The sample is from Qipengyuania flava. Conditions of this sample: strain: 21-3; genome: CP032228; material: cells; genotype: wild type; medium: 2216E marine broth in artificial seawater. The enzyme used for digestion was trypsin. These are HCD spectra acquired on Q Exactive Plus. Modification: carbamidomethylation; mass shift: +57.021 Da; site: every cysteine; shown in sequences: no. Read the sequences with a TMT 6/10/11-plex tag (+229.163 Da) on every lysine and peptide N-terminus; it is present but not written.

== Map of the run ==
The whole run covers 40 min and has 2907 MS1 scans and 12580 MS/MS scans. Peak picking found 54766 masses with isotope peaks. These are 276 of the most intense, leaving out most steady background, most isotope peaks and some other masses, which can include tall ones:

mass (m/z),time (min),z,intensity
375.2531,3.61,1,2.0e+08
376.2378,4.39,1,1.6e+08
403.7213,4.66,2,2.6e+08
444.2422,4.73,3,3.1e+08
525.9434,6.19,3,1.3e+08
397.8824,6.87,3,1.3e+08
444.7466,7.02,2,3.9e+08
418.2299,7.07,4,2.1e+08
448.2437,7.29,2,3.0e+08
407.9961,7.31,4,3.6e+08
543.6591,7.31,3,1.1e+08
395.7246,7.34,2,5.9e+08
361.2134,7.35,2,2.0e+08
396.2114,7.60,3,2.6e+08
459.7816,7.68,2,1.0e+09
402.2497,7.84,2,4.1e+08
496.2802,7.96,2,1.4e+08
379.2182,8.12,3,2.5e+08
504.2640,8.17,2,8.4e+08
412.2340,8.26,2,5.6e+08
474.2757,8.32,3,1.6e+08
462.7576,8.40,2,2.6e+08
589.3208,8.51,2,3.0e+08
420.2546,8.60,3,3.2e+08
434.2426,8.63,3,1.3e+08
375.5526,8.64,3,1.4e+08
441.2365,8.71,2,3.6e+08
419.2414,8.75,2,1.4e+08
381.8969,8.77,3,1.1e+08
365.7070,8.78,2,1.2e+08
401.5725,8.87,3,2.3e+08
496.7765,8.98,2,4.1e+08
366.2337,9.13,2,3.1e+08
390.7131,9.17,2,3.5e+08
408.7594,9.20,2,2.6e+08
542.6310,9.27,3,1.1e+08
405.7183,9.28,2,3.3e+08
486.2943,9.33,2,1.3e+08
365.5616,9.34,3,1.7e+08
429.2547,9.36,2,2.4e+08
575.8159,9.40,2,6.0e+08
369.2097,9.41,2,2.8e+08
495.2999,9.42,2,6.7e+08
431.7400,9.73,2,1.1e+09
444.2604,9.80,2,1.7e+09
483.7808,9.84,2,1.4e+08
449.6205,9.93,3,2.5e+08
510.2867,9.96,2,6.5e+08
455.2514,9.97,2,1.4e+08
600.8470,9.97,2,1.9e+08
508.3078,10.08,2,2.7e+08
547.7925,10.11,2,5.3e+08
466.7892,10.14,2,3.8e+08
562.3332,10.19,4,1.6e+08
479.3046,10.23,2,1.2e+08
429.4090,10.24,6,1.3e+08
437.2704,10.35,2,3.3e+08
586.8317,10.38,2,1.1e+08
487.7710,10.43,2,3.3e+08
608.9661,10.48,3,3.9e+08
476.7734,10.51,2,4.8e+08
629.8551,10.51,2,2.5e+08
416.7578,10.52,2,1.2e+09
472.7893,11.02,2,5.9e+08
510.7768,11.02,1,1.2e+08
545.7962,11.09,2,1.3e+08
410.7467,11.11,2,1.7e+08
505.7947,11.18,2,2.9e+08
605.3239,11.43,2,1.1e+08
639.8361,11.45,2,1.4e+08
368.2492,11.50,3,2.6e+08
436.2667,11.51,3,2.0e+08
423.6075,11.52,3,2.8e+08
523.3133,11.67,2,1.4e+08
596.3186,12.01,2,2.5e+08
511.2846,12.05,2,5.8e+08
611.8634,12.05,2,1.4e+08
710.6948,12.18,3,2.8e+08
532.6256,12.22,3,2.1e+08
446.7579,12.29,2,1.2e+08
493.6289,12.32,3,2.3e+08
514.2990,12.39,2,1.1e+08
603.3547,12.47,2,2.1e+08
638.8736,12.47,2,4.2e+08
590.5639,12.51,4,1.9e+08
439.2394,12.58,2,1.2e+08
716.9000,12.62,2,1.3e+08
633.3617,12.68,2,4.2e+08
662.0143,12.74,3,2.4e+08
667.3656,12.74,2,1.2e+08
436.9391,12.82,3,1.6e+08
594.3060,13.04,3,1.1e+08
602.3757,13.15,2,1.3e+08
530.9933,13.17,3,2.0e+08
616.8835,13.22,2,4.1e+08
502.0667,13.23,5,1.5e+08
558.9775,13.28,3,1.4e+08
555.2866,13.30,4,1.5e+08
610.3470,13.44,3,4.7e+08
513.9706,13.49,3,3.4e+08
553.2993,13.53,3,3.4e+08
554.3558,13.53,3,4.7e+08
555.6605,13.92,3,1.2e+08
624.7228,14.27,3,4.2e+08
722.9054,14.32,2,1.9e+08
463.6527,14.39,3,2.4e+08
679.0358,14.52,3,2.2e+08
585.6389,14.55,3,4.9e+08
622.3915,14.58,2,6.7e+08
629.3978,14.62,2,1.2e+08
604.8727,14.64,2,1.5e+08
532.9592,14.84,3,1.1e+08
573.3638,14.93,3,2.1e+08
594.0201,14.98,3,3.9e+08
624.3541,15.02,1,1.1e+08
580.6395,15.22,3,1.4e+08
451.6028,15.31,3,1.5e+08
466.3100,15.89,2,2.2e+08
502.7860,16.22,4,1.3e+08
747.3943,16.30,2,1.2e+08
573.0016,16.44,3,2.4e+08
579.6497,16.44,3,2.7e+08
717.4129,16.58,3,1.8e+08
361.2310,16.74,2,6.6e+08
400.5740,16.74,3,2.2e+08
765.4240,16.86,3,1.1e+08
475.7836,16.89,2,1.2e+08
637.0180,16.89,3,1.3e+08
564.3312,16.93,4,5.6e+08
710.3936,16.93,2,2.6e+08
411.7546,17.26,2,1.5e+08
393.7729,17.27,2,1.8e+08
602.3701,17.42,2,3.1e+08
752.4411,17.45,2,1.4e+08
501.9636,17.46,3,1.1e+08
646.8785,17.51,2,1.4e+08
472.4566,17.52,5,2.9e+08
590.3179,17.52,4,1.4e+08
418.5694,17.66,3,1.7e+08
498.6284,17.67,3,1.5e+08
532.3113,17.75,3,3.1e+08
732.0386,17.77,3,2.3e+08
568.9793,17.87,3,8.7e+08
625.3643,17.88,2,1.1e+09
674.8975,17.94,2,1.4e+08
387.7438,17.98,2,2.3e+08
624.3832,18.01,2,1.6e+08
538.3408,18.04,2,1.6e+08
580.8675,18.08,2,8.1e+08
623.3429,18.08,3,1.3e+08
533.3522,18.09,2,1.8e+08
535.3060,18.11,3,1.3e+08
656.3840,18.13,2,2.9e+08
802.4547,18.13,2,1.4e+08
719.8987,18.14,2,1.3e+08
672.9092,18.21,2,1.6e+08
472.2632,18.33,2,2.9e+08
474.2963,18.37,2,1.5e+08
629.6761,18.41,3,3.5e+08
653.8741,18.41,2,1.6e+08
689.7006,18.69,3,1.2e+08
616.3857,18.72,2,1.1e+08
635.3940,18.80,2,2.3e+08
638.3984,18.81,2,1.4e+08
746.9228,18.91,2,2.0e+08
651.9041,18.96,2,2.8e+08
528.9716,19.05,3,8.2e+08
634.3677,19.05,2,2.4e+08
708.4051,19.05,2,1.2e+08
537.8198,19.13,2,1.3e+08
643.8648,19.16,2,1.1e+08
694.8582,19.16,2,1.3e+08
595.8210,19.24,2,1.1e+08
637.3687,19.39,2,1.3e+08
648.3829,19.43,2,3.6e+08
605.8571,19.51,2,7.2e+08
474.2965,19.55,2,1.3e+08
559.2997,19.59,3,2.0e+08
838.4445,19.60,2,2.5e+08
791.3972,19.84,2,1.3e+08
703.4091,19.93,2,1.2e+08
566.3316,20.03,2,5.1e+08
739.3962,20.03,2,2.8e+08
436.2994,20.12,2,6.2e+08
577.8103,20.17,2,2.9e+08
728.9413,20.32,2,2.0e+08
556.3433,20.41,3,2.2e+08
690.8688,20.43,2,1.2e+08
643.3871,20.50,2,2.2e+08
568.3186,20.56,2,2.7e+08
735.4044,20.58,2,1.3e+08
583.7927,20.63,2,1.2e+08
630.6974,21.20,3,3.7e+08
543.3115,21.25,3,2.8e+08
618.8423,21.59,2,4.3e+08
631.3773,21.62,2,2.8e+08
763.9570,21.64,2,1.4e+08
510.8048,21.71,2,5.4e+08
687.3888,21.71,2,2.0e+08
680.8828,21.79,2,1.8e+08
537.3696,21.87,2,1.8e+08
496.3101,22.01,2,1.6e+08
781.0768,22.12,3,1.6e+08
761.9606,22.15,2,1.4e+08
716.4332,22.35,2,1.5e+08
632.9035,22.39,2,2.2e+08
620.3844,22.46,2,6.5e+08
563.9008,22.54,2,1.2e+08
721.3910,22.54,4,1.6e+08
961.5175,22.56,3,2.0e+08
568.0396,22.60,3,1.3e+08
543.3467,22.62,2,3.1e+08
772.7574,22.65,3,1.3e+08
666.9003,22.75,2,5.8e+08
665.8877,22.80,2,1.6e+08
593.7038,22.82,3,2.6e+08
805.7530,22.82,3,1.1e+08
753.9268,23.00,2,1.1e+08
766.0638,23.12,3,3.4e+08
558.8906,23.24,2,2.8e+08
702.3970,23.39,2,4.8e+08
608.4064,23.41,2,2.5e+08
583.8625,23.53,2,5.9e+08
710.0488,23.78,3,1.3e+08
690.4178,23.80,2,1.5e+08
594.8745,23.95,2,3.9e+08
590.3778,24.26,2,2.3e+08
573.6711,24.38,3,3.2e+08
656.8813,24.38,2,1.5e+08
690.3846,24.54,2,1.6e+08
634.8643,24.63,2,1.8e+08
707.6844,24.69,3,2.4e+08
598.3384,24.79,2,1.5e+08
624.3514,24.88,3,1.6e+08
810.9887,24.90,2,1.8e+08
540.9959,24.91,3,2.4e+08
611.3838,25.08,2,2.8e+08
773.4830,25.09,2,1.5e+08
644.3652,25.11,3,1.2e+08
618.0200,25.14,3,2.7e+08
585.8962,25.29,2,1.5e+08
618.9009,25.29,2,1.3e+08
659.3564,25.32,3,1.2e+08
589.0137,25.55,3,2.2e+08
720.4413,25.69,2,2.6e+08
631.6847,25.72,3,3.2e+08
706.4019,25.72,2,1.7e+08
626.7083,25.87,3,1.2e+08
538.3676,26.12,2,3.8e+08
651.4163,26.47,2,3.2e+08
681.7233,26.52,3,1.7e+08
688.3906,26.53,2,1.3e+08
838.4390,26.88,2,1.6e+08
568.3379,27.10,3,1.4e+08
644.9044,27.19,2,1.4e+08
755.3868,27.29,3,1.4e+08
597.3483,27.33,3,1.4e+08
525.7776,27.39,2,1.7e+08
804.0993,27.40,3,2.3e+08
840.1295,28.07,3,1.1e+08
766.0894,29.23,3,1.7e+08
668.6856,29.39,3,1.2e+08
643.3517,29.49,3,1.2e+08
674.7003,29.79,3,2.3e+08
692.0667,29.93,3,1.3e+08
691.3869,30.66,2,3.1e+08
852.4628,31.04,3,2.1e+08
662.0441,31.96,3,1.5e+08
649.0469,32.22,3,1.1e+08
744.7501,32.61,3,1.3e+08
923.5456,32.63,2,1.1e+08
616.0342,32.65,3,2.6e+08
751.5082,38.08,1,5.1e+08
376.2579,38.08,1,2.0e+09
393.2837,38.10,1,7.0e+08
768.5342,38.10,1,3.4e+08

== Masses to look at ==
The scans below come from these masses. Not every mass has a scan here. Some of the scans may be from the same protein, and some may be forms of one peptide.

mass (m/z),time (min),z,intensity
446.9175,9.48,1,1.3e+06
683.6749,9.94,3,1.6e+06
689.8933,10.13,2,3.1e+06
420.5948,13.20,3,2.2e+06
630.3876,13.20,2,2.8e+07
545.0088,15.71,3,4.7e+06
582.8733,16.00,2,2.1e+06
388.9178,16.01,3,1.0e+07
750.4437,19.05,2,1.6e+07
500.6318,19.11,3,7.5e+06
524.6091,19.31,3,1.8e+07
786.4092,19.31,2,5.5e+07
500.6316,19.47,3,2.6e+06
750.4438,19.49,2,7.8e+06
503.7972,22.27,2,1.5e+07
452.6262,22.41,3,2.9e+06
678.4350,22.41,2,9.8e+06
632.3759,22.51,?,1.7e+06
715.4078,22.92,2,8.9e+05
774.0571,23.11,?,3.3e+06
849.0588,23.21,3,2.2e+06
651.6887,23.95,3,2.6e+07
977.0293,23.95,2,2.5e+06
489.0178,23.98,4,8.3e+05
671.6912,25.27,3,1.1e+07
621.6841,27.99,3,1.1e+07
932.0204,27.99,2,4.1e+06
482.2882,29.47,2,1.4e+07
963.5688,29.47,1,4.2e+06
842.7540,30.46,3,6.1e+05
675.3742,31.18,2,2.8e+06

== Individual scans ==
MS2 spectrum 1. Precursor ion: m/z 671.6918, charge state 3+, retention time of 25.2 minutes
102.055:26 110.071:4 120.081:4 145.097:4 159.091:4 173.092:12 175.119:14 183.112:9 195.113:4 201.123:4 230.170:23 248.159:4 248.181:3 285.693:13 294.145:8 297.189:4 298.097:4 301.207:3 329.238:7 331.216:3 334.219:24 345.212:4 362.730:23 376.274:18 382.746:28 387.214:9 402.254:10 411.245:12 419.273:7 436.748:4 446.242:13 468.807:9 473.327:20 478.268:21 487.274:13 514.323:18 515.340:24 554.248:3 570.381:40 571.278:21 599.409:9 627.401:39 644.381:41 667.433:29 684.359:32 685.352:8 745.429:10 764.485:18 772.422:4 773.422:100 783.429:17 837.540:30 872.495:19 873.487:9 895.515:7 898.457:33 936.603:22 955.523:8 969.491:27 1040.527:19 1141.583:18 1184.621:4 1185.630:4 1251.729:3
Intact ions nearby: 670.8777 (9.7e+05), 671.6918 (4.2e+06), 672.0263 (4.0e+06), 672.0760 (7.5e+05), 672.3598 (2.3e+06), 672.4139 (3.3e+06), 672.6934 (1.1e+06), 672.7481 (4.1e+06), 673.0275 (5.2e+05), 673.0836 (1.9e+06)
Candidates, best first:
* ATLEEVTAADVICHVR	99%
From: GTPase HflX (hflX, A0A5P6NCJ9, Qipengyuania flava)
Explained peaks:
m/z 773.42: b5
m/z 644.38: b4
m/z 898.46: y7
m/z 684.36: y5
m/z 969.49: y8
m/z 102.06: imm(E)
m/z 515.34: b3
m/z 230.17: cleaved tag
m/z 571.28: y4
m/z 1040.53: y9
m/z 872.50: b6
m/z 1141.58: y10
m/z 783.43: y6
m/z 175.12: y1
m/z 411.25: y3
m/z 173.09: internal TA
m/z 402.25: b2
m/z 745.43: a5
m/z 183.11: internal VT-H2O
m/z 955.52: b7-H2O
m/z 685.35: y12++
m/z 201.12: internal VT
m/z 145.10: internal TA-CO
m/z 110.07: imm(H)
m/z 298.10: internal CH
m/z 554.25: y4-NH3
m/z 301.21: b1
Another precursor seems to contribute: VANIPLVVESPPPPK/3 at m/z 672.41, with y1 376.27, y2 473.33, y3 570.38, b4 627.40, y4 667.43, y5 764.49, b6 837.54, b7 936.60

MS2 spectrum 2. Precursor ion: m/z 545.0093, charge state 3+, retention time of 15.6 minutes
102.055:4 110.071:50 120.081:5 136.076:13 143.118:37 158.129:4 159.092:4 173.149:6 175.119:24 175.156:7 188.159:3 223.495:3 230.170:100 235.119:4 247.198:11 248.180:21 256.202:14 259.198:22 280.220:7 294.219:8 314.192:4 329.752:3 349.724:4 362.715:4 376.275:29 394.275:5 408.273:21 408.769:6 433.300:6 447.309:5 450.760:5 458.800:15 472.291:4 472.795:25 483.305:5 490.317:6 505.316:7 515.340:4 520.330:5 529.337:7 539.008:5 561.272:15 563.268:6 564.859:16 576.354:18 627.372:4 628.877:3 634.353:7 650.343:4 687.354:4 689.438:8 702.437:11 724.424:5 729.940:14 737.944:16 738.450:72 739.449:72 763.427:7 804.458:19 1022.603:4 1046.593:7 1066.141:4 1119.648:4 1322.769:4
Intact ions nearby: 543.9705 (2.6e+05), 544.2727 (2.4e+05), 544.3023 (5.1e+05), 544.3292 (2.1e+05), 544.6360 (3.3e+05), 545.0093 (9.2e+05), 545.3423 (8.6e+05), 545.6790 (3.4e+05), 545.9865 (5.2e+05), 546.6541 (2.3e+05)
Candidates, best first:
* KVEELAEK	99%
From: DNA helicase RecQ (recQ, A0A5P6NBI7, Qipengyuania flava)
Explained peaks:
m/z 230.17: cleaved tag
m/z 376.28: y1
m/z 472.80: b4++
m/z 408.27: b3++
m/z 576.35: y3
m/z 564.86: b6++
m/z 689.44: y4
m/z 294.22: b1++
m/z 505.32: y2
m/z 1046.59: y7
m/z 529.34: b5++
m/z 520.33: b5-H2O++
m/z 539.01: p-H2O+++
m/z 102.06: imm(E)

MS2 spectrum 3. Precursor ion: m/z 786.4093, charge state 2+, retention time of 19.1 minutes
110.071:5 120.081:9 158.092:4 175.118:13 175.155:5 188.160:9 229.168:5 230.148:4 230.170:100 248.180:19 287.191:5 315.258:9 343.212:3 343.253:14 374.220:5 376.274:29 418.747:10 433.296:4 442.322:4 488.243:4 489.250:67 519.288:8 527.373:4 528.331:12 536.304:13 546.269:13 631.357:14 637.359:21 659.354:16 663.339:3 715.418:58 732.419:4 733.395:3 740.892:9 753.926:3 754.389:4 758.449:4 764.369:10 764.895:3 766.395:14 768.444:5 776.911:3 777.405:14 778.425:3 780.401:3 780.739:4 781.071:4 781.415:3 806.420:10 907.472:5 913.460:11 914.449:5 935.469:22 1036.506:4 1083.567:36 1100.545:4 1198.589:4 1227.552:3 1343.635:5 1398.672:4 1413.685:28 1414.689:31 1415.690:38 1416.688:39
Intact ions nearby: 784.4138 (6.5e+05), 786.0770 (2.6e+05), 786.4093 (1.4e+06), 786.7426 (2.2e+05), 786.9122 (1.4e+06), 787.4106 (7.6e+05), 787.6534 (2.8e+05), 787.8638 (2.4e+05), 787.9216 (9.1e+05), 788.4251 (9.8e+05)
Candidates, best first:
* GSDGLFETCK	99%
From: NAD(P)H-dependent oxidoreductase subunit E (D0Y83_11430, A0A5P6NCQ6, Qipengyuania flava)
Explained peaks:
m/z 230.17: cleaved tag
m/z 489.25: b3
m/z 1083.57: y7
m/z 376.27: y1
m/z 935.47: b7
m/z 637.36: y3
m/z 659.35: b5
m/z 766.40: y4
m/z 777.41: p-H2O++
m/z 631.36: a5
m/z 536.30: y2
m/z 546.27: b4
m/z 913.46: y5
m/z 806.42: b6
m/z 120.08: imm(F)
m/z 287.19: b1
m/z 374.22: b2
m/z 907.47: a7
m/z 1198.59: y8
m/z 1036.51: b8
m/z 778.43: a6

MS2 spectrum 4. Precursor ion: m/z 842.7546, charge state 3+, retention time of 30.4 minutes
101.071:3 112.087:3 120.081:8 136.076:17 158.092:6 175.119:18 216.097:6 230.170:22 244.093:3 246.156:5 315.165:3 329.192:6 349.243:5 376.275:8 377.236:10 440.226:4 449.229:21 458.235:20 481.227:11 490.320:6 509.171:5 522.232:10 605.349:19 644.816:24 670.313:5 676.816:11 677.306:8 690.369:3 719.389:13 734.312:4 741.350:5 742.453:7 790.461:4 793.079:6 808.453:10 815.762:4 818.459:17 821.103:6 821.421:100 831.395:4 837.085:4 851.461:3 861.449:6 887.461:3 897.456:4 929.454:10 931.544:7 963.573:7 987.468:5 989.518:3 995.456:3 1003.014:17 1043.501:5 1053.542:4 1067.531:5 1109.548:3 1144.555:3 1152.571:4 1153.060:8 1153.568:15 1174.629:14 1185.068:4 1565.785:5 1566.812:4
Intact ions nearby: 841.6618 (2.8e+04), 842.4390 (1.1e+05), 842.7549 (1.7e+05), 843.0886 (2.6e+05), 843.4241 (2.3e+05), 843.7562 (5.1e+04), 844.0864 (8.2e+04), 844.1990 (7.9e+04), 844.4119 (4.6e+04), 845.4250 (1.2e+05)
Candidates, best first:
* FLDNVLQDYIDRAPDEM[Oxidation]AR	99%
From: Ribonucleoside-diphosphate reductase (EKJ_05950, A0A3T1CFP1, Qipengyuania flava)
Explained peaks:
m/z 821.42: p-CH4SO+++
m/z 644.82: y11-CH4SO++
m/z 230.17: cleaved tag
m/z 449.23: y8-CH4SO++
m/z 458.24: y4-CH4SO
m/z 605.35: b3
m/z 175.12: y1
m/z 1003.01: b15++
m/z 818.46: b5
m/z 136.08: imm(Y)
m/z 1174.63: b8
m/z 719.39: b4
m/z 481.23: y8++
m/z 676.82: y11++
m/z 522.23: y4
m/z 377.24: b1
m/z 120.08: imm(F)
m/z 931.54: b6
m/z 861.45: b12++
m/z 490.32: b2
m/z 329.19: y3-CH4SO
m/z 158.09: y1-NH3
m/z 670.31: y6-CH4SO
m/z 1067.53: b16++
m/z 246.16: y2
m/z 349.24: a1
m/z 1565.79: b11
m/z 741.35: y7-CH4SO
m/z 897.46: y8-CH4SO
m/z 837.09: p-NH3+++
m/z 790.46: a5
m/z 734.31: y6
m/z 440.23: internal DRAP
m/z 112.09: imm(R-NH3)
m/z 101.07: imm(Q)

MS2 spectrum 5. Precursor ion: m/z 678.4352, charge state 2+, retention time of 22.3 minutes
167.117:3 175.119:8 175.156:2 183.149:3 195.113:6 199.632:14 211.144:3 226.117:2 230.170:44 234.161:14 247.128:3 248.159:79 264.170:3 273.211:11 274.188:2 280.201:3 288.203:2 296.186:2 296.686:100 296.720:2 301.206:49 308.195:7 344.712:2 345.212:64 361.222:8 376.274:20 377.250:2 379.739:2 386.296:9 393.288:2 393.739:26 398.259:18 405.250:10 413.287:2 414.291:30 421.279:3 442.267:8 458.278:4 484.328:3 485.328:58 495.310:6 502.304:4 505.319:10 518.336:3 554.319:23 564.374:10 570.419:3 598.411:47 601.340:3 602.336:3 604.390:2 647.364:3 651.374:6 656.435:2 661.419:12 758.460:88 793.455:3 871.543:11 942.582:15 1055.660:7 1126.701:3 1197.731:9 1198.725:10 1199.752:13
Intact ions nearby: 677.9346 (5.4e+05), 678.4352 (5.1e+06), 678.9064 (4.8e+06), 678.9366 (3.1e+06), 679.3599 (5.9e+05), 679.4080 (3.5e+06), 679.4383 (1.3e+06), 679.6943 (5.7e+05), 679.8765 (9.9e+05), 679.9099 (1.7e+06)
Candidates, best first:
* AIALPGVEK	99%
From: GTPase HflX (hflX, A0A5P6NCJ9, Qipengyuania flava)
Explained peaks:
m/z 758.46: y5
m/z 485.33: b3
m/z 301.21: b1
m/z 598.41: b4
m/z 230.17: cleaved tag
m/z 414.29: b2
m/z 376.27: y1
m/z 942.58: y7
m/z 871.54: y6
m/z 273.21: a1
m/z 505.32: y2
m/z 386.30: a2
m/z 1055.66: y8
m/z 570.42: a4
m/z 604.39: y3

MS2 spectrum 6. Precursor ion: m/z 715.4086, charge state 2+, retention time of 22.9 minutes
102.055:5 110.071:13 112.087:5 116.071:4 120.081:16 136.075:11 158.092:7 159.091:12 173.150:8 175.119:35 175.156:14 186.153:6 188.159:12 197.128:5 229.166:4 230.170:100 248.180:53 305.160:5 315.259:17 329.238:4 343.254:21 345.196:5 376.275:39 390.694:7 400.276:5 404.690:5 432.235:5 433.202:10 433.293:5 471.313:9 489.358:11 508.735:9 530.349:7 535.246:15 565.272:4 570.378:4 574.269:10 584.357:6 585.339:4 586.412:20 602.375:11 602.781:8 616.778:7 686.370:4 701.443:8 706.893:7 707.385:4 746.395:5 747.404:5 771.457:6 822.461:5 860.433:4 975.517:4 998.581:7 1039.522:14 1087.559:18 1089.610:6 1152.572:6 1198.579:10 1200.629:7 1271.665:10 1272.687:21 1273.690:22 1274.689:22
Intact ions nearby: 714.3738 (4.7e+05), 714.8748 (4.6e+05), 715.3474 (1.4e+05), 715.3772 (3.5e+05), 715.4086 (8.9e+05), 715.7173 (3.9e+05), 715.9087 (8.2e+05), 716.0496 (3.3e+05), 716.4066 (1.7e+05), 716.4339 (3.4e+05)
Candidates, best first:
* IGAVNSINWAR	99%
From: Threonine synthase (thrC, A0A3T1CHE9, Qipengyuania flava)
Explained peaks:
m/z 230.17: cleaved tag
m/z 175.12: y1
m/z 343.25: b1
m/z 1087.56: y10
m/z 315.26: a1
m/z 159.09: imm(W)
m/z 471.31: b3
m/z 158.09: y1-NH3
m/z 998.58: b8
m/z 706.89: p-NH3++
m/z 771.46: b6
m/z 112.09: imm(R-NH3)
m/z 400.28: b2
m/z 432.24: y3
m/z 746.40: y6
m/z 860.43: y7
m/z 570.38: b4

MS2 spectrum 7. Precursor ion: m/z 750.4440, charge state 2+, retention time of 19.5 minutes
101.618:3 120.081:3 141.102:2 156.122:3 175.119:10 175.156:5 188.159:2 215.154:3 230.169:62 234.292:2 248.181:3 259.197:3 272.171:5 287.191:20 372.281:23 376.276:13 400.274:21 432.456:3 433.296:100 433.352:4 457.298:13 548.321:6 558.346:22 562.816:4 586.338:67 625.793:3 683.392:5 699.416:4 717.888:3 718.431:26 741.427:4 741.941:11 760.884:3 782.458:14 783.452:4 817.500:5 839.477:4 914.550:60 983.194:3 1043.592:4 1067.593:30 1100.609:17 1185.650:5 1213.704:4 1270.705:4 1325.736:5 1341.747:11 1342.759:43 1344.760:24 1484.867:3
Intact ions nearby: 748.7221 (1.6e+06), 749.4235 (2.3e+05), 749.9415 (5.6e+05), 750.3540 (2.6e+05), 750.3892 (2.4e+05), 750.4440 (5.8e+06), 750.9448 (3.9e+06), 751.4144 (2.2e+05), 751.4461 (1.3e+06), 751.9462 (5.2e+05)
Candidates, best first:
* GIGEPVGLN[Deamidated]GK	99%
From: Ribonucleoside-diphosphate reductase (EKJ_05950, A0A3T1CFP1, Qipengyuania flava)
Explained peaks:
m/z 433.30: y2
m/z 586.34: b4
m/z 230.17: cleaved tag
m/z 914.55: y7
m/z 1067.59: b9
m/z 718.43: y5
m/z 372.28: a2
m/z 558.35: a4
m/z 400.27: b2
m/z 287.19: b1
m/z 1100.61: y9
m/z 782.46: b6
m/z 457.30: b3
m/z 376.28: y1
m/z 741.94: p-NH3++
m/z 548.32: y3
m/z 683.39: b5
m/z 817.50: y6
m/z 839.48: b7
m/z 1043.59: y8
m/z 1213.70: y10
m/z 259.20: a1

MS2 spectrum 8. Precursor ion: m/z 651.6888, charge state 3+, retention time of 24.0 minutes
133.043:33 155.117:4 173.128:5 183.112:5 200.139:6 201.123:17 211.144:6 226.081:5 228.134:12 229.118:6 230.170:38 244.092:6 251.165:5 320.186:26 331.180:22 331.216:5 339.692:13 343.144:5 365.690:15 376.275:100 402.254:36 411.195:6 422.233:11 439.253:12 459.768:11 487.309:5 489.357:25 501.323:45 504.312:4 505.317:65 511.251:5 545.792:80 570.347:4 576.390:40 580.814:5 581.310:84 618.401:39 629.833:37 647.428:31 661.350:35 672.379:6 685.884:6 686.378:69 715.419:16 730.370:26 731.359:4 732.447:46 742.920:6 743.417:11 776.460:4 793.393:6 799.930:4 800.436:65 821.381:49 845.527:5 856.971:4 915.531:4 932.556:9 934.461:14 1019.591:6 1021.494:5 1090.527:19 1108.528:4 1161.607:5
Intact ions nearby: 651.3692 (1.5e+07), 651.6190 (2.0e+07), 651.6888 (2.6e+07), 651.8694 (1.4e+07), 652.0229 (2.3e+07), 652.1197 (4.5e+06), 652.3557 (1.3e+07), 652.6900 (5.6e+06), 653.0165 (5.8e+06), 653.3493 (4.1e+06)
Candidates, best first:
* TAVCCLSSLNLEK	99%
From: Ribonucleoside-diphosphate reductase (EKJ_05950, A0A3T1CFP1, Qipengyuania flava)
Explained peaks:
m/z 376.28: y1
m/z 505.32: y2
m/z 821.38: b5
m/z 732.45: y4
m/z 501.32: b3
m/z 618.40: y3
m/z 230.17: cleaved tag
m/z 402.25: b2
m/z 661.35: b4
m/z 133.04: imm(C(cam))
m/z 1090.53: b8-H2O
m/z 715.42: y4-NH3
m/z 934.46: b6
m/z 932.56: y6
m/z 1019.59: y7
m/z 793.39: a5
m/z 487.31: y2-H2O
m/z 331.22: b1
m/z 845.53: y5
m/z 1021.49: b7
m/z 915.53: y6-NH3
m/z 1108.53: b8

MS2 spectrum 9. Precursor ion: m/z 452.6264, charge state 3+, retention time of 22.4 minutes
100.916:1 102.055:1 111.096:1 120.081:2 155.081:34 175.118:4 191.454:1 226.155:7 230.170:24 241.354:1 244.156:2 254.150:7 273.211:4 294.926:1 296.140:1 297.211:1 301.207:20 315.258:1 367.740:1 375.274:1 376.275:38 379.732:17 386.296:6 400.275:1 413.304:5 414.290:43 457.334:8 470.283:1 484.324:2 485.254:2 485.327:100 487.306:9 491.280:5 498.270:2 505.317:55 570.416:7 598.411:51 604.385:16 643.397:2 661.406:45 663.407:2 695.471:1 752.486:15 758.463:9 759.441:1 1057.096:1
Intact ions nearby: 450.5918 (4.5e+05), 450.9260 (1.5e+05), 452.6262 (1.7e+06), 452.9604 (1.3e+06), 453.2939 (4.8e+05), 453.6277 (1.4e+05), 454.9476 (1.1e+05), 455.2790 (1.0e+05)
The same neutral mass as scan 5, in a different charge state and at about the same time. The peaks in common include that scan's b1, b2, b3, b4, y1, y2, y3 and y5.
Candidates, best first:
* AIALPGVEK	99%
From: GTPase HflX (hflX, A0A5P6NCJ9, Qipengyuania flava)
Explained peaks:
m/z 485.33: b3
m/z 505.32: y2
m/z 598.41: b4
m/z 661.41: y4
m/z 414.29: b2
m/z 376.28: y1
m/z 155.08: internal PG
m/z 230.17: cleaved tag
m/z 301.21: b1
m/z 379.73: y5++
m/z 604.39: y3
m/z 752.49: b6
m/z 758.46: y5
m/z 487.31: y2-H2O
m/z 457.33: a3
m/z 254.15: internal PGV
m/z 570.42: a4
m/z 386.30: a2
m/z 273.21: a1
m/z 643.40: y4-H2O
m/z 244.16: y2-H2O++
m/z 102.06: imm(E)

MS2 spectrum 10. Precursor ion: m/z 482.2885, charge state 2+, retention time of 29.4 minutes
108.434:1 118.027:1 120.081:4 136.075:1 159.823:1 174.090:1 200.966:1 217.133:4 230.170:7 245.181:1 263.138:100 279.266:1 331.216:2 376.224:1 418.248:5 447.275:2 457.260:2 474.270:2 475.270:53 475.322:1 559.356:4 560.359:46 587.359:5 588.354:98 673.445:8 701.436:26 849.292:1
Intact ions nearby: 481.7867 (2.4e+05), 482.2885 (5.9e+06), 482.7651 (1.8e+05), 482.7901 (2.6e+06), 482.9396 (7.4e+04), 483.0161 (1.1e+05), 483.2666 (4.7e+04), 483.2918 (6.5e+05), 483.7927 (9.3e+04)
Candidates, best first:
* TSGIIPF	95%
From: Ribonucleoside-diphosphate reductase (EKJ_05950, A0A3T1CFP1, Qipengyuania flava)
Explained peaks:
m/z 263.14: y2
m/z 588.35: b4
m/z 475.27: b3
m/z 560.36: a4
m/z 701.44: b5
m/z 673.45: a5
m/z 230.17: cleaved tag
m/z 418.25: b2
m/z 120.08: imm(F)
m/z 331.22: b1
m/z 447.28: a3
m/z 457.26: b3-H2O
m/z 376.22: y3

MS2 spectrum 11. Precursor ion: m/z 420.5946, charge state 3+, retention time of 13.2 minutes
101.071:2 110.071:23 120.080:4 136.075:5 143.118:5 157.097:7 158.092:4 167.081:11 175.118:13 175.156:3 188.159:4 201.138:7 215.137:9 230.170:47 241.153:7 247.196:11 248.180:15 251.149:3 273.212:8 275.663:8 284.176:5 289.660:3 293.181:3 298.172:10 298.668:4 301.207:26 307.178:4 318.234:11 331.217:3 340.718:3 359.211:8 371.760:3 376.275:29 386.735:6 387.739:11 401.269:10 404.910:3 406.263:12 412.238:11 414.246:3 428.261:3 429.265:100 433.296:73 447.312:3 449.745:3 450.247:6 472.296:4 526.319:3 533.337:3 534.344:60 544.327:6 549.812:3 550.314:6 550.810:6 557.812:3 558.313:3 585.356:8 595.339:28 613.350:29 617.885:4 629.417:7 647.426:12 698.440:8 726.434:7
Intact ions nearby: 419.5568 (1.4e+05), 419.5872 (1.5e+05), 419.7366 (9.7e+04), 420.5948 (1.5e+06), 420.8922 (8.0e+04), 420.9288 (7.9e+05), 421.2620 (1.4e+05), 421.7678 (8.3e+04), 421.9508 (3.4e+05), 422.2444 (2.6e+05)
Candidates, best first:
* AQPSLTGK	99%
From: Tetratricopeptide repeat protein (D0Y83_12425, A0A5P6NFM4, Qipengyuania flava)
Explained peaks:
m/z 429.27: b2
m/z 433.30: y2
m/z 534.34: y3
m/z 230.17: cleaved tag
m/z 376.28: y1
m/z 613.35: b4
m/z 595.34: b4-H2O
m/z 301.21: b1
m/z 647.43: y4
m/z 412.24: b2-NH3
m/z 401.27: a2
m/z 215.14: internal LT
m/z 273.21: a1
m/z 698.44: a5
m/z 585.36: a4
m/z 726.43: b5
m/z 629.42: y4-H2O
m/z 526.32: b3
m/z 101.07: imm(Q)

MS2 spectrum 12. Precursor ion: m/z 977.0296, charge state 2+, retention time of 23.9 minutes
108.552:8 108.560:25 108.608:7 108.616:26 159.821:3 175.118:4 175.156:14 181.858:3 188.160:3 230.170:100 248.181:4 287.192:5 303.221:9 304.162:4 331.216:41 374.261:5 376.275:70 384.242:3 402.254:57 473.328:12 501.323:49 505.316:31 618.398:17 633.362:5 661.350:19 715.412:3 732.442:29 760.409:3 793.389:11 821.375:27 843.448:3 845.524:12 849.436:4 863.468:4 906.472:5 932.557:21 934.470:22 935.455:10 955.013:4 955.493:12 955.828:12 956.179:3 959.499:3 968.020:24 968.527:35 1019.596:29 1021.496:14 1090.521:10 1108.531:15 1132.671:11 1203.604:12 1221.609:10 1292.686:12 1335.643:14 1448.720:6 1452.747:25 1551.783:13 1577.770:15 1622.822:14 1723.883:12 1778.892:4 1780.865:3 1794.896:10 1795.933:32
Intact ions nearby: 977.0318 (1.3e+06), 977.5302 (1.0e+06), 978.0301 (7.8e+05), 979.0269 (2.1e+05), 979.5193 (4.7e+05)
The same neutral mass as scan 8, in a different charge state and at about the same time. Recurring here: scan 8's b8, y1, y2, y3, y4, y5, y6 and y7.
Candidates, best first:
* TAVCCLSSLNLEK	99%
From: Ribonucleoside-diphosphate reductase (EKJ_05950, A0A3T1CFP1, Qipengyuania flava)
Explained peaks:
m/z 230.17: cleaved tag
m/z 376.28: y1
m/z 402.25: b2
m/z 501.32: b3
m/z 331.22: b1
m/z 968.53: p-NH3++
m/z 505.32: y2
m/z 732.44: y4
m/z 1019.60: y7
m/z 821.38: b5
m/z 1452.75: y10
m/z 968.02: p-H2O++
m/z 934.47: b6
m/z 932.56: y6
m/z 661.35: b4
m/z 618.40: y3
m/z 1108.53: b8
m/z 1577.77: b12
m/z 1335.64: b10
m/z 1021.50: b7
m/z 1622.82: y12
m/z 1551.78: y11
m/z 1292.69: y9
m/z 845.52: y5
m/z 473.33: a3
m/z 1203.60: b9-H2O
m/z 1132.67: y8
m/z 793.39: a5
m/z 1221.61: b9
m/z 1090.52: b8-H2O
m/z 303.22: a1
m/z 1448.72: b11
m/z 906.47: a6
m/z 374.26: a2
m/z 384.24: b2-H2O
m/z 715.41: y4-NH3

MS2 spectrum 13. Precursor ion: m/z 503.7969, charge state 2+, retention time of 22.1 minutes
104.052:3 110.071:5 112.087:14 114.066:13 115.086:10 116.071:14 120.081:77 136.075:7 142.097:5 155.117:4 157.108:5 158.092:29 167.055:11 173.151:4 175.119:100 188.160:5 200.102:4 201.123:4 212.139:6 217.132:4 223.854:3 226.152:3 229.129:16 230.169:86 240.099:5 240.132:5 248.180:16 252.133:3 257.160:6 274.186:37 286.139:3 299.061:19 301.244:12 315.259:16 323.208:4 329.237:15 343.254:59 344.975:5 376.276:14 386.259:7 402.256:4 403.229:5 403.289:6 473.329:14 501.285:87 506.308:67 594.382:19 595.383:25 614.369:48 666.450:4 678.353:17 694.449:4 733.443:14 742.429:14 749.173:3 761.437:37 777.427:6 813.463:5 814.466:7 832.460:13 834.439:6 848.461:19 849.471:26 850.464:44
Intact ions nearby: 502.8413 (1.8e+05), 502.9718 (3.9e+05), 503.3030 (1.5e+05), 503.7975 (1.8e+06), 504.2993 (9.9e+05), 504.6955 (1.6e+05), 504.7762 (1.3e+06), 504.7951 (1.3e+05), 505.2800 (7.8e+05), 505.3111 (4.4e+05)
Candidates, best first:
* VGDLFAR	98%
From: Threonine synthase (thrC, A0A3T1CHE9, Qipengyuania flava)
Explained peaks:
m/z 175.12: y1
m/z 501.29: b3
m/z 230.17: cleaved tag
m/z 120.08: imm(F)
m/z 506.31: y4
m/z 614.37: b4
m/z 761.44: b5
m/z 158.09: y1-NH3
m/z 678.35: y6
m/z 229.13: y2-NH3
m/z 329.24: b1
m/z 112.09: imm(R-NH3)
m/z 733.44: a5
m/z 301.24: a1
m/z 814.47: b6-H2O
m/z 386.26: b2
m/z 157.11: y1-H2O
m/z 286.14: internal GDL

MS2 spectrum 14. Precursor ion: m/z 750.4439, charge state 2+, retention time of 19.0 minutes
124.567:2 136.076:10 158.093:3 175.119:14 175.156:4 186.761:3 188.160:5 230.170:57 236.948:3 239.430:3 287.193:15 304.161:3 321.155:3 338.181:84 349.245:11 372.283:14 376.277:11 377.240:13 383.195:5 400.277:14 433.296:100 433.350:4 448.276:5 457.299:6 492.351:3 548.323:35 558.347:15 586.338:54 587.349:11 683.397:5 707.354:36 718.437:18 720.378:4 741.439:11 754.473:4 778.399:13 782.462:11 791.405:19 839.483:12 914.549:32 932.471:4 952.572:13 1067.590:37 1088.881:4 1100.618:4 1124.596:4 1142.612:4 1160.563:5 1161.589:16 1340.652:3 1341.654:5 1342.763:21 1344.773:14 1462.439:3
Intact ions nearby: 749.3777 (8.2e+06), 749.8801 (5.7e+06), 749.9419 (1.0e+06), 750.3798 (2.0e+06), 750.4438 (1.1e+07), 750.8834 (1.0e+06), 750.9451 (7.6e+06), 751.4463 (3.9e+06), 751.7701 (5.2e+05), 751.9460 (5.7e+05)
The same precursor as scan 7. Shared peaks include scan 7's b7, b9, y1, y2, y3, y5, y7 and y9.
Candidates, best first:
* GIGEPVGLN[Deamidated]GK	99%
From: Ribonucleoside-diphosphate reductase (EKJ_05950, A0A3T1CFP1, Qipengyuania flava)
Explained peaks:
m/z 433.30: y2
m/z 230.17: cleaved tag
m/z 586.34: b4
m/z 1067.59: b9
m/z 548.32: y3
m/z 914.55: y7
m/z 718.44: y5
m/z 558.35: a4
m/z 287.19: b1
m/z 400.28: b2
m/z 372.28: a2
m/z 952.57: b8
m/z 839.48: b7
m/z 376.28: y1
m/z 782.46: b6
m/z 741.44: p-H2O++
m/z 457.30: b3
m/z 683.40: b5
m/z 383.20: internal GEPV
m/z 754.47: a6
m/z 1100.62: y9
m/z 1124.60: b10

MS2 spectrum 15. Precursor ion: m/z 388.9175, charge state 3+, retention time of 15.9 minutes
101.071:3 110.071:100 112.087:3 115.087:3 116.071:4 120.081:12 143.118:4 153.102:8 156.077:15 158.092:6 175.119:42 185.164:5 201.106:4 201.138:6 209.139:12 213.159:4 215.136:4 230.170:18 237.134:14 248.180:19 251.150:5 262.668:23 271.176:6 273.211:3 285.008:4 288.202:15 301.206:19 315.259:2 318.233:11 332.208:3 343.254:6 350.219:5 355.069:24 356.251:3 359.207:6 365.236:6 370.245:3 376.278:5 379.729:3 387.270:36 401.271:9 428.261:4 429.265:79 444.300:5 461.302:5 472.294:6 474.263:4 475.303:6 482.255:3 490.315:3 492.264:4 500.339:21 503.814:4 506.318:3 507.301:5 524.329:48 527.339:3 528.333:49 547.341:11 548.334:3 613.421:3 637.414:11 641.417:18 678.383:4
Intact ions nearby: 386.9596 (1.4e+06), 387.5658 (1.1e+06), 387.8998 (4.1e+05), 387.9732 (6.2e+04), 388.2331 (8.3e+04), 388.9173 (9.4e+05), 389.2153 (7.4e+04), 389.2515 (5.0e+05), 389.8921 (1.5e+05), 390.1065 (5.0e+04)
Candidates, best first:
* AQVLHVLR	99%
From: GTPase HflX (hflX, A0A5P6NCJ9, Qipengyuania flava)
Explained peaks:
m/z 110.07: imm(H)
m/z 429.27: b2
m/z 528.33: b3
m/z 524.33: y4
m/z 175.12: y1
m/z 387.27: y3
m/z 262.67: y4++
m/z 500.34: a3
m/z 301.21: b1
m/z 641.42: b4
m/z 230.17: cleaved tag
m/z 288.20: y2
m/z 237.13: internal HV
m/z 209.14: internal HV-CO
m/z 637.41: y5
m/z 401.27: a2
m/z 271.18: y2-NH3
m/z 158.09: y1-NH3
m/z 251.15: internal LH
m/z 507.30: y4-NH3
m/z 350.22: internal VLH
m/z 185.16: internal VL-CO
m/z 213.16: internal VL
m/z 112.09: imm(R-NH3)
m/z 613.42: a4
m/z 273.21: a1
m/z 101.07: imm(Q)
m/z 506.32: y4-H2O
m/z 370.25: y3-NH3

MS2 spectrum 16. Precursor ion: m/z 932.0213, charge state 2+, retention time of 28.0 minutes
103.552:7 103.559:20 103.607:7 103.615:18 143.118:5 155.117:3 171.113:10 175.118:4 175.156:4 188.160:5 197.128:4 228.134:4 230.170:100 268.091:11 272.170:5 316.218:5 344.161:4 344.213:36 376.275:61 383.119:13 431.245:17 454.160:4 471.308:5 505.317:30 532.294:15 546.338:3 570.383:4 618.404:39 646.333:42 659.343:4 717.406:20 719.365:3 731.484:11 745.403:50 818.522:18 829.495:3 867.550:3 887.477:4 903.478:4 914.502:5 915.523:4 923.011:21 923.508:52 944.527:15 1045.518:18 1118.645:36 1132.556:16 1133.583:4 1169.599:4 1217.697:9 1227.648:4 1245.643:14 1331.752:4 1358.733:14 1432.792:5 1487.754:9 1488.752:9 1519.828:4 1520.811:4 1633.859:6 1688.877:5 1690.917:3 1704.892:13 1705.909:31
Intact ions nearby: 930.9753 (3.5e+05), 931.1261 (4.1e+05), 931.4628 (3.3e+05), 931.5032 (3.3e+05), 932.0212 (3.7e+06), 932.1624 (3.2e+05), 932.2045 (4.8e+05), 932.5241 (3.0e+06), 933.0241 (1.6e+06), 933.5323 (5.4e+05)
Candidates, best first:
* NSTNVWNSILEK	99%
From: Ribonucleoside-diphosphate reductase (EKJ_05950, A0A3T1CFP1, Qipengyuania flava)
Explained peaks:
m/z 230.17: cleaved tag
m/z 376.28: y1
m/z 923.51: p-NH3++
m/z 745.40: b5
m/z 646.33: b4
m/z 618.40: y3
m/z 344.21: b1
m/z 1118.65: y7
m/z 505.32: y2
m/z 923.01: p-H2O++
m/z 717.41: a5
m/z 818.52: y5
m/z 1045.52: b7
m/z 431.25: b2
m/z 1132.56: b8
m/z 532.29: b3
m/z 1358.73: b10
m/z 1245.64: b9
m/z 731.48: y4
m/z 1488.75: b11 isotope
m/z 1487.75: b11
m/z 1217.70: y8
m/z 316.22: a1
m/z 1432.79: y10
m/z 1227.65: b9-H2O
m/z 915.52: y6-NH3
m/z 1331.75: y9
m/z 1519.83: y11

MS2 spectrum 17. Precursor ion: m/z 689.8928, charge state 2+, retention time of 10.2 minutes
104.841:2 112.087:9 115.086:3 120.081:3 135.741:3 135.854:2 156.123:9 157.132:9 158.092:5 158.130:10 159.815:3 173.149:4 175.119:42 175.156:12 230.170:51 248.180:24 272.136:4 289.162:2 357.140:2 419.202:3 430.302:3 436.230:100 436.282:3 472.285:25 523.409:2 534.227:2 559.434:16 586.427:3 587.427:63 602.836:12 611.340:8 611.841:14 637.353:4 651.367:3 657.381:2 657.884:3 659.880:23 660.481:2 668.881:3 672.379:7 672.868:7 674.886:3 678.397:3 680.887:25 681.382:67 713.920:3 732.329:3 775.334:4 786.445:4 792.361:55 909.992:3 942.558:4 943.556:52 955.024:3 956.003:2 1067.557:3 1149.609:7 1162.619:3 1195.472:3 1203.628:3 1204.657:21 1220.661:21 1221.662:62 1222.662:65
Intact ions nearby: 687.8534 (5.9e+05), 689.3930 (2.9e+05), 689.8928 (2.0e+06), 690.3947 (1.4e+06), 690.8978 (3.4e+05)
Candidates, best first:
* KPSGDFNR	85%
From: Ribonucleoside-diphosphate reductase (EKJ_05950, A0A3T1CFP1, Qipengyuania flava)
Explained peaks:
m/z 436.23: y3
m/z 681.38: p-NH3++
m/z 587.43: b1
m/z 792.36: y7
m/z 943.56: b5
m/z 230.17: cleaved tag
m/z 175.12: y1
m/z 680.89: p-H2O++
m/z 472.29: b5++
m/z 1204.66: b7
m/z 559.43: a1
m/z 602.84: b7++
m/z 112.09: imm(R-NH3)
m/z 158.09: y1-NH3
m/z 775.33: y7-NH3
m/z 272.14: y2-NH3
m/z 419.20: y3-NH3
m/z 120.08: imm(F)
m/z 357.14: internal PSGD
m/z 289.16: y2
m/z 534.23: y4-NH3

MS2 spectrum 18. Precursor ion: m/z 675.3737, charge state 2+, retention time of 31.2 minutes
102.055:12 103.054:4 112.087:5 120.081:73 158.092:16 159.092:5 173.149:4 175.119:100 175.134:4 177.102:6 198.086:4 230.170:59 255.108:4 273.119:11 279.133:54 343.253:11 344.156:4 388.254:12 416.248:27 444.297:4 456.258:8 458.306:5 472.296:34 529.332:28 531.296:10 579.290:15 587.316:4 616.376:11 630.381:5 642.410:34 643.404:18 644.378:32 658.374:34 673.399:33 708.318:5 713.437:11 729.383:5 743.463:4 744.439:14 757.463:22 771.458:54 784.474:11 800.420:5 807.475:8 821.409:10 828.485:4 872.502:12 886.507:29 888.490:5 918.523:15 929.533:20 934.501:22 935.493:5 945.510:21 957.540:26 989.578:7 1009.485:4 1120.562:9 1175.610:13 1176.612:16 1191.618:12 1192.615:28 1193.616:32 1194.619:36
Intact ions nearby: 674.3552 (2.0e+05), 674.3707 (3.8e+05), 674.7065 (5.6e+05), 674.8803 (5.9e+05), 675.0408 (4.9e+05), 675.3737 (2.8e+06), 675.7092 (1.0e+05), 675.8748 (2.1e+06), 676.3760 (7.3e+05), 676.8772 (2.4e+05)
Candidates, best first:
* WLLEFAADR	99%
From: Ribonucleoside-diphosphate reductase (EKJ_05950, A0A3T1CFP1, Qipengyuania flava)
Explained peaks:
m/z 175.12: y1
m/z 120.08: imm(F)
m/z 230.17: cleaved tag
m/z 771.46: b4
m/z 642.41: b3
m/z 529.33: b2
m/z 416.25: b1
m/z 934.50: y8
m/z 158.09: y1-NH3
m/z 1176.61: b8 isotope
m/z 579.29: y5
m/z 918.52: b5
m/z 1175.61: b8
m/z 388.25: a1
m/z 102.06: imm(E)
m/z 273.12: y2-NH3
m/z 821.41: y7
m/z 989.58: b6
m/z 708.32: y6
m/z 159.09: imm(W)
m/z 112.09: imm(R-NH3)
m/z 344.16: y3-NH3
m/z 743.46: a4
Another precursor seems to contribute: LEWLTGFGGSAGSAAVLR/3 at m/z 674.37, with y4 458.31, b2 472.30, y6 616.38, b3 658.37, y7 673.40, y8 744.44, b5 872.50, y10 888.49, y11 945.51

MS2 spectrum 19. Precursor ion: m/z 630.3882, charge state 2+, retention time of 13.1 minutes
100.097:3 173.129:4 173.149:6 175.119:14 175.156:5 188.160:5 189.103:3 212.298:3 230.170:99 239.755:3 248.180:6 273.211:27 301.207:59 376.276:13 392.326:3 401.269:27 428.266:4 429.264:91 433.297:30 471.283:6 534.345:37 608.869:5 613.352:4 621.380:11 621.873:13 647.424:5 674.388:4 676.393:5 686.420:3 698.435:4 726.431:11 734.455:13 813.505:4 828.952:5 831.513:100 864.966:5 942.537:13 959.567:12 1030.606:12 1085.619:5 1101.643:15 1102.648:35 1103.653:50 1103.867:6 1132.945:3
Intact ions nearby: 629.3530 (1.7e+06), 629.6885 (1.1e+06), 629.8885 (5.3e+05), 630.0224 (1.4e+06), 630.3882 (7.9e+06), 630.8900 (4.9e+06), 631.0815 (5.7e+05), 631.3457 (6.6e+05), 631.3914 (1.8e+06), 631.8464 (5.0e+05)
Same neutral mass as scan 11, in a different charge state and at about the same time. The peaks in common include scan 11's b1, b2, b4, b5, y1, y2, y3 and y4.
Candidates, best first:
* AQPSLTGK	99%
From: Tetratricopeptide repeat protein (D0Y83_12425, A0A5P6NFM4, Qipengyuania flava)
Explained peaks:
m/z 831.51: y6
m/z 230.17: cleaved tag
m/z 429.26: b2
m/z 301.21: b1
m/z 534.35: y3
m/z 433.30: y2
m/z 273.21: a1
m/z 401.27: a2
m/z 621.87: p-NH3++
m/z 376.28: y1
m/z 942.54: y7-NH3
m/z 734.46: y5
m/z 959.57: y7
m/z 621.38: p-H2O++
m/z 726.43: b5
m/z 471.28: y7-H2O++
m/z 647.42: y4
m/z 698.44: a5
m/z 813.51: y6-H2O
m/z 613.35: b4

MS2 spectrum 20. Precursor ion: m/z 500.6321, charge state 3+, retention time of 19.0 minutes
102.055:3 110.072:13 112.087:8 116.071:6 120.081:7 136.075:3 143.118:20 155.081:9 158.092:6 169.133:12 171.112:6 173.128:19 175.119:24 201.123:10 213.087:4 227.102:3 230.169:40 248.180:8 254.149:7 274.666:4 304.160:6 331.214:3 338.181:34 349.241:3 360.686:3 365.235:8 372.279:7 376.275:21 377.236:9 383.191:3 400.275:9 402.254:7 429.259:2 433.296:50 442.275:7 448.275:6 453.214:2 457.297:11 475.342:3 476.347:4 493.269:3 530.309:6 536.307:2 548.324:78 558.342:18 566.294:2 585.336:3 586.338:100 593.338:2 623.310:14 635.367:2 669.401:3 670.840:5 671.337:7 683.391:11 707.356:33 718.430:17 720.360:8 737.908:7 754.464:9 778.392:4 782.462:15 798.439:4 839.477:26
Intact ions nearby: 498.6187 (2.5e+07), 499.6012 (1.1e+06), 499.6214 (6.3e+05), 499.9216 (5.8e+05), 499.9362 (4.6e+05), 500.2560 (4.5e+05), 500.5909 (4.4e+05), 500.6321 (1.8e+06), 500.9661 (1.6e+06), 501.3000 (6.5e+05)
The same neutral mass as scan 7, at another charge. Shared peaks include that scan's b4, b5, b6, b7, y1, y2, y3 and y5.
Candidates, best first:
* GIGEPVGLN[Deamidated]GK	99%
From: Ribonucleoside-diphosphate reductase (EKJ_05950, A0A3T1CFP1, Qipengyuania flava)
Explained peaks:
m/z 586.34: b4
m/z 548.32: y3
m/z 433.30: y2
m/z 230.17: cleaved tag
m/z 839.48: b7
m/z 376.28: y1
m/z 143.12: internal IG-CO
m/z 558.34: a4
m/z 718.43: y5
m/z 782.46: b6
m/z 683.39: b5
m/z 457.30: b3
m/z 400.28: b2
m/z 754.46: a6
m/z 254.15: internal PVG
m/z 372.28: a2
m/z 171.11: internal IG
m/z 274.67: y3++
m/z 102.06: imm(E)
m/z 383.19: internal GEPV
m/z 227.10: internal EP

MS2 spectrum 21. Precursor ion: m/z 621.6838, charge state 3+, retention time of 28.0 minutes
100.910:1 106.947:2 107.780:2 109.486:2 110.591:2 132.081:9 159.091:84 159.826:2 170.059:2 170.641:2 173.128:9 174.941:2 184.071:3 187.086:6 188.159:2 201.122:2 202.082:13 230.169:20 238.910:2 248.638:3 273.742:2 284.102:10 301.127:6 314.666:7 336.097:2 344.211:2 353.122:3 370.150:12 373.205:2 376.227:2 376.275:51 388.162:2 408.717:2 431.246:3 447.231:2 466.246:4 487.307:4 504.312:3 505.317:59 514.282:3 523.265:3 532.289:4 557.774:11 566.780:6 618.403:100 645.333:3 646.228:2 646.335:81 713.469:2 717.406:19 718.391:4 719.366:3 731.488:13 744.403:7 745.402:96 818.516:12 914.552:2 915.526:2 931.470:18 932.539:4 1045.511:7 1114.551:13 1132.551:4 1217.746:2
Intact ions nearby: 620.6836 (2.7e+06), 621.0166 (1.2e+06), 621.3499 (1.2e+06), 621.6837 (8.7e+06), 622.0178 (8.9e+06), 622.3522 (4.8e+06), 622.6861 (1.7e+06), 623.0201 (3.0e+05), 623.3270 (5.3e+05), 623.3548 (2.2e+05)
Same neutral mass as scan 16, in a different charge state and at about the same time. Shared peaks include that scan's b5, b7, b8, y1, y2, y3, y4 and y5.
Candidates, best first:
* NSTNVWNSILEK	99%
From: Ribonucleoside-diphosphate reductase (EKJ_05950, A0A3T1CFP1, Qipengyuania flava)
Explained peaks:
m/z 618.40: y3
m/z 745.40: b5
m/z 159.09: imm(W)
m/z 646.34: b4
m/z 505.32: y2
m/z 376.28: y1
m/z 230.17: cleaved tag
m/z 717.41: a5
m/z 931.47: b6
m/z 731.49: y4
m/z 202.08: internal NS
m/z 1114.55: b8-H2O
m/z 818.52: y5
m/z 370.15: internal WNS-H2O
m/z 173.13: internal SI-CO
m/z 1045.51: b7
m/z 301.13: internal WN
m/z 487.31: y2-H2O
m/z 532.29: b3
m/z 1132.55: b8
m/z 184.07: internal NS-H2O
m/z 431.25: b2
m/z 514.28: b3-H2O
m/z 713.47: y4-H2O
m/z 201.12: internal SI
m/z 344.21: b1
m/z 914.55: y6-H2O
m/z 388.16: internal WNS
m/z 915.53: y6-NH3

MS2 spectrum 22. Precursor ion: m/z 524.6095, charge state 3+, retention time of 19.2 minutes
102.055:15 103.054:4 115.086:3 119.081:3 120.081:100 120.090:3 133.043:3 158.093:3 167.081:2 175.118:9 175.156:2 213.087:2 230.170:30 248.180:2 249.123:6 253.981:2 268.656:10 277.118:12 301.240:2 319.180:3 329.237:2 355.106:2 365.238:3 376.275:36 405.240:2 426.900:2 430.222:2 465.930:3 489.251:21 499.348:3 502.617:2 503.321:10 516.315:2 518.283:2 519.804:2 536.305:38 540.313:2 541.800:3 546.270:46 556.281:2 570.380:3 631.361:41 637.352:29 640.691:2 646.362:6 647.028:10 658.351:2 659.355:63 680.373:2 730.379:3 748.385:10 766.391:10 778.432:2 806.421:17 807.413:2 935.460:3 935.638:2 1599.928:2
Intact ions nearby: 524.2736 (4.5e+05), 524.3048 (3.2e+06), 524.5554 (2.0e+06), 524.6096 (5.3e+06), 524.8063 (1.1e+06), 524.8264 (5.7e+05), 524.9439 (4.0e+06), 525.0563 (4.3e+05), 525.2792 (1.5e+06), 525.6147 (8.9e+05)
The same neutral mass as scan 3, in a different charge state and at about the same time. The peaks in common include that scan's b4, b5, b6, b7, y1, y2, y3 and y4.
Candidates, best first:
* GSDGLFETCK	99%
From: NAD(P)H-dependent oxidoreductase subunit E (D0Y83_11430, A0A5P6NCQ6, Qipengyuania flava)
Explained peaks:
m/z 120.08: imm(F)
m/z 659.36: b5
m/z 546.27: b4
m/z 631.36: a5
m/z 536.31: y2
m/z 376.28: y1
m/z 230.17: cleaved tag
m/z 637.35: y3
m/z 489.25: b3
m/z 806.42: b6
m/z 102.06: imm(E)
m/z 277.12: internal FE
m/z 268.66: y2++
m/z 748.39: y4-H2O
m/z 766.39: y4
m/z 249.12: internal FE-CO
m/z 133.04: imm(C(cam))
m/z 319.18: y3++
m/z 935.46: b7
m/z 778.43: a6

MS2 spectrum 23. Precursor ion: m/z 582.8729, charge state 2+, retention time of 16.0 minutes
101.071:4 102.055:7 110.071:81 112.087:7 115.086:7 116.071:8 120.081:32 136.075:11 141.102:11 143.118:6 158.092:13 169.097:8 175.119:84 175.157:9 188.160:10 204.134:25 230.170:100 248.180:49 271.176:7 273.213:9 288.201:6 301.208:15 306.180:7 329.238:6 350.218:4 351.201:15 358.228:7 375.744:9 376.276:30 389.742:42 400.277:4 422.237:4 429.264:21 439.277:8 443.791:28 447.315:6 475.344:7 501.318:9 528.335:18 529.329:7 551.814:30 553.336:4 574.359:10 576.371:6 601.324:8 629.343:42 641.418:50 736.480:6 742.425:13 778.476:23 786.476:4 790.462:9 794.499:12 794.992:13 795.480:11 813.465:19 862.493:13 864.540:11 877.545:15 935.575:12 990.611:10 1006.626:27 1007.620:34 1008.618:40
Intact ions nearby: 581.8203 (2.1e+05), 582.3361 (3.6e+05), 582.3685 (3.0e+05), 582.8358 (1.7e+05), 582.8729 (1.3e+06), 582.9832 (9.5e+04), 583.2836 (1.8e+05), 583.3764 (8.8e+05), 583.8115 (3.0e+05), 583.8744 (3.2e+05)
Same neutral mass as scan 15, at another charge and at about the same time. The peaks in common include scan 15's b1, b2, b3, b4, y1 and y2.
Candidates, best first:
* AQVLHVLR	99%
From: GTPase HflX (hflX, A0A5P6NCJ9, Qipengyuania flava)
Explained peaks:
m/z 230.17: cleaved tag
m/z 175.12: y1
m/z 110.07: imm(H)
m/z 641.42: b4
m/z 389.74: b5++
m/z 778.48: b5
m/z 429.26: b2
m/z 528.34: b3
m/z 301.21: b1
m/z 877.55: b6
m/z 158.09: y1-NH3
m/z 864.54: y7
m/z 574.36: p-NH3++
m/z 273.21: a1
m/z 439.28: b6++
m/z 271.18: y2-NH3
m/z 112.09: imm(R-NH3)
m/z 736.48: y6
m/z 288.20: y2
m/z 101.07: imm(Q)
m/z 350.22: internal VLH

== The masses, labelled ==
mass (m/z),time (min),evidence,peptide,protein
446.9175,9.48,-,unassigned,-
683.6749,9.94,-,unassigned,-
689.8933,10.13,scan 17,KPSGDFNR,Ribonucleoside-diphosphate reductase (A0A3T1CFP1)
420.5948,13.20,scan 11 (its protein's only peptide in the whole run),AQPSLTGK,Tetratricopeptide repeat protein (A0A5P6NFM4) (rests on one peptide)
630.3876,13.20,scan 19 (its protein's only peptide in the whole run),AQPSLTGK,Tetratricopeptide repeat protein (A0A5P6NFM4) (rests on one peptide)
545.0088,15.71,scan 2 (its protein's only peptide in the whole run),KVEELAEK,recQ (rests on one peptide)
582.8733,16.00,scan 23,AQVLHVLR,hflX
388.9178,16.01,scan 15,AQVLHVLR,hflX
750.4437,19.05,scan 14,GIGEPVGLN[Deamidated]GK,Ribonucleoside-diphosphate reductase (A0A3T1CFP1)
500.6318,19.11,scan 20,GIGEPVGLN[Deamidated]GK,Ribonucleoside-diphosphate reductase (A0A3T1CFP1)
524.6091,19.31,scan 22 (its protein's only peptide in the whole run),GSDGLFETCK,NAD(P)H-dependent oxidoreductase subunit E (A0A5P6NCQ6) (rests on one peptide)
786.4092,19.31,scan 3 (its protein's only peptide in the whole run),GSDGLFETCK,NAD(P)H-dependent oxidoreductase subunit E (A0A5P6NCQ6) (rests on one peptide)
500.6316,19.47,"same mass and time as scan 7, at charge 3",GIGEPVGLN[Deamidated]GK,Ribonucleoside-diphosphate reductase (A0A3T1CFP1)
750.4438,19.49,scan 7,GIGEPVGLN[Deamidated]GK,Ribonucleoside-diphosphate reductase (A0A3T1CFP1)
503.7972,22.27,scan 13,VGDLFAR,thrC
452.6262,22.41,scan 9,AIALPGVEK,hflX
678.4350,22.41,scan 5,AIALPGVEK,hflX
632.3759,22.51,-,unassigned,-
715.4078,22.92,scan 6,IGAVNSINWAR,thrC
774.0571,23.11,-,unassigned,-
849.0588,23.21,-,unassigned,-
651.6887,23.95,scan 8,TAVCCLSSLNLEK,Ribonucleoside-diphosphate reductase (A0A3T1CFP1)
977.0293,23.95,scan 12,TAVCCLSSLNLEK,Ribonucleoside-diphosphate reductase (A0A3T1CFP1)
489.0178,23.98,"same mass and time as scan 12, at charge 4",TAVCCLSSLNLEK,Ribonucleoside-diphosphate reductase (A0A3T1CFP1)
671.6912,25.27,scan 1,ATLEEVTAADVICHVR,hflX
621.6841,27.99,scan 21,NSTNVWNSILEK,Ribonucleoside-diphosphate reductase (A0A3T1CFP1)
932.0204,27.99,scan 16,NSTNVWNSILEK,Ribonucleoside-diphosphate reductase (A0A3T1CFP1)
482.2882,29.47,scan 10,TSGIIPF,Ribonucleoside-diphosphate reductase (A0A3T1CFP1)
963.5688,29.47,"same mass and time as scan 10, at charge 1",TSGIIPF,Ribonucleoside-diphosphate reductase (A0A3T1CFP1)
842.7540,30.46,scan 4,FLDNVLQDYIDRAPDEM[Oxidation]AR,Ribonucleoside-diphosphate reductase (A0A3T1CFP1)
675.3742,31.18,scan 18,WLLEFAADR,Ribonucleoside-diphosphate reductase (A0A3T1CFP1)

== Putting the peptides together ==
- Scans 1, 5, 9, 15 and 23: 3 peptides of GTPase HflX (hflX, A0A5P6NCJ9, Qipengyuania flava). These scans cover residues 242-250, 273-288 and 300-307 of its 431 residues.
- Scans 4, 7, 8, 10, 12, 14, 16, 17, 18, 20 and 21: 7 peptides of Ribonucleoside-diphosphate reductase (EKJ_05950, A0A3T1CFP1, Qipengyuania flava). These scans cover residues 196-213, 253-260, 364-376, 393-411, 543-554 and 582-590 of its 674 residues.
- Scans 6 and 13: 2 peptides of Threonine synthase (thrC, A0A3T1CHE9, Qipengyuania flava). These scans cover residues 216-226 and 434-440 of its 463 residues.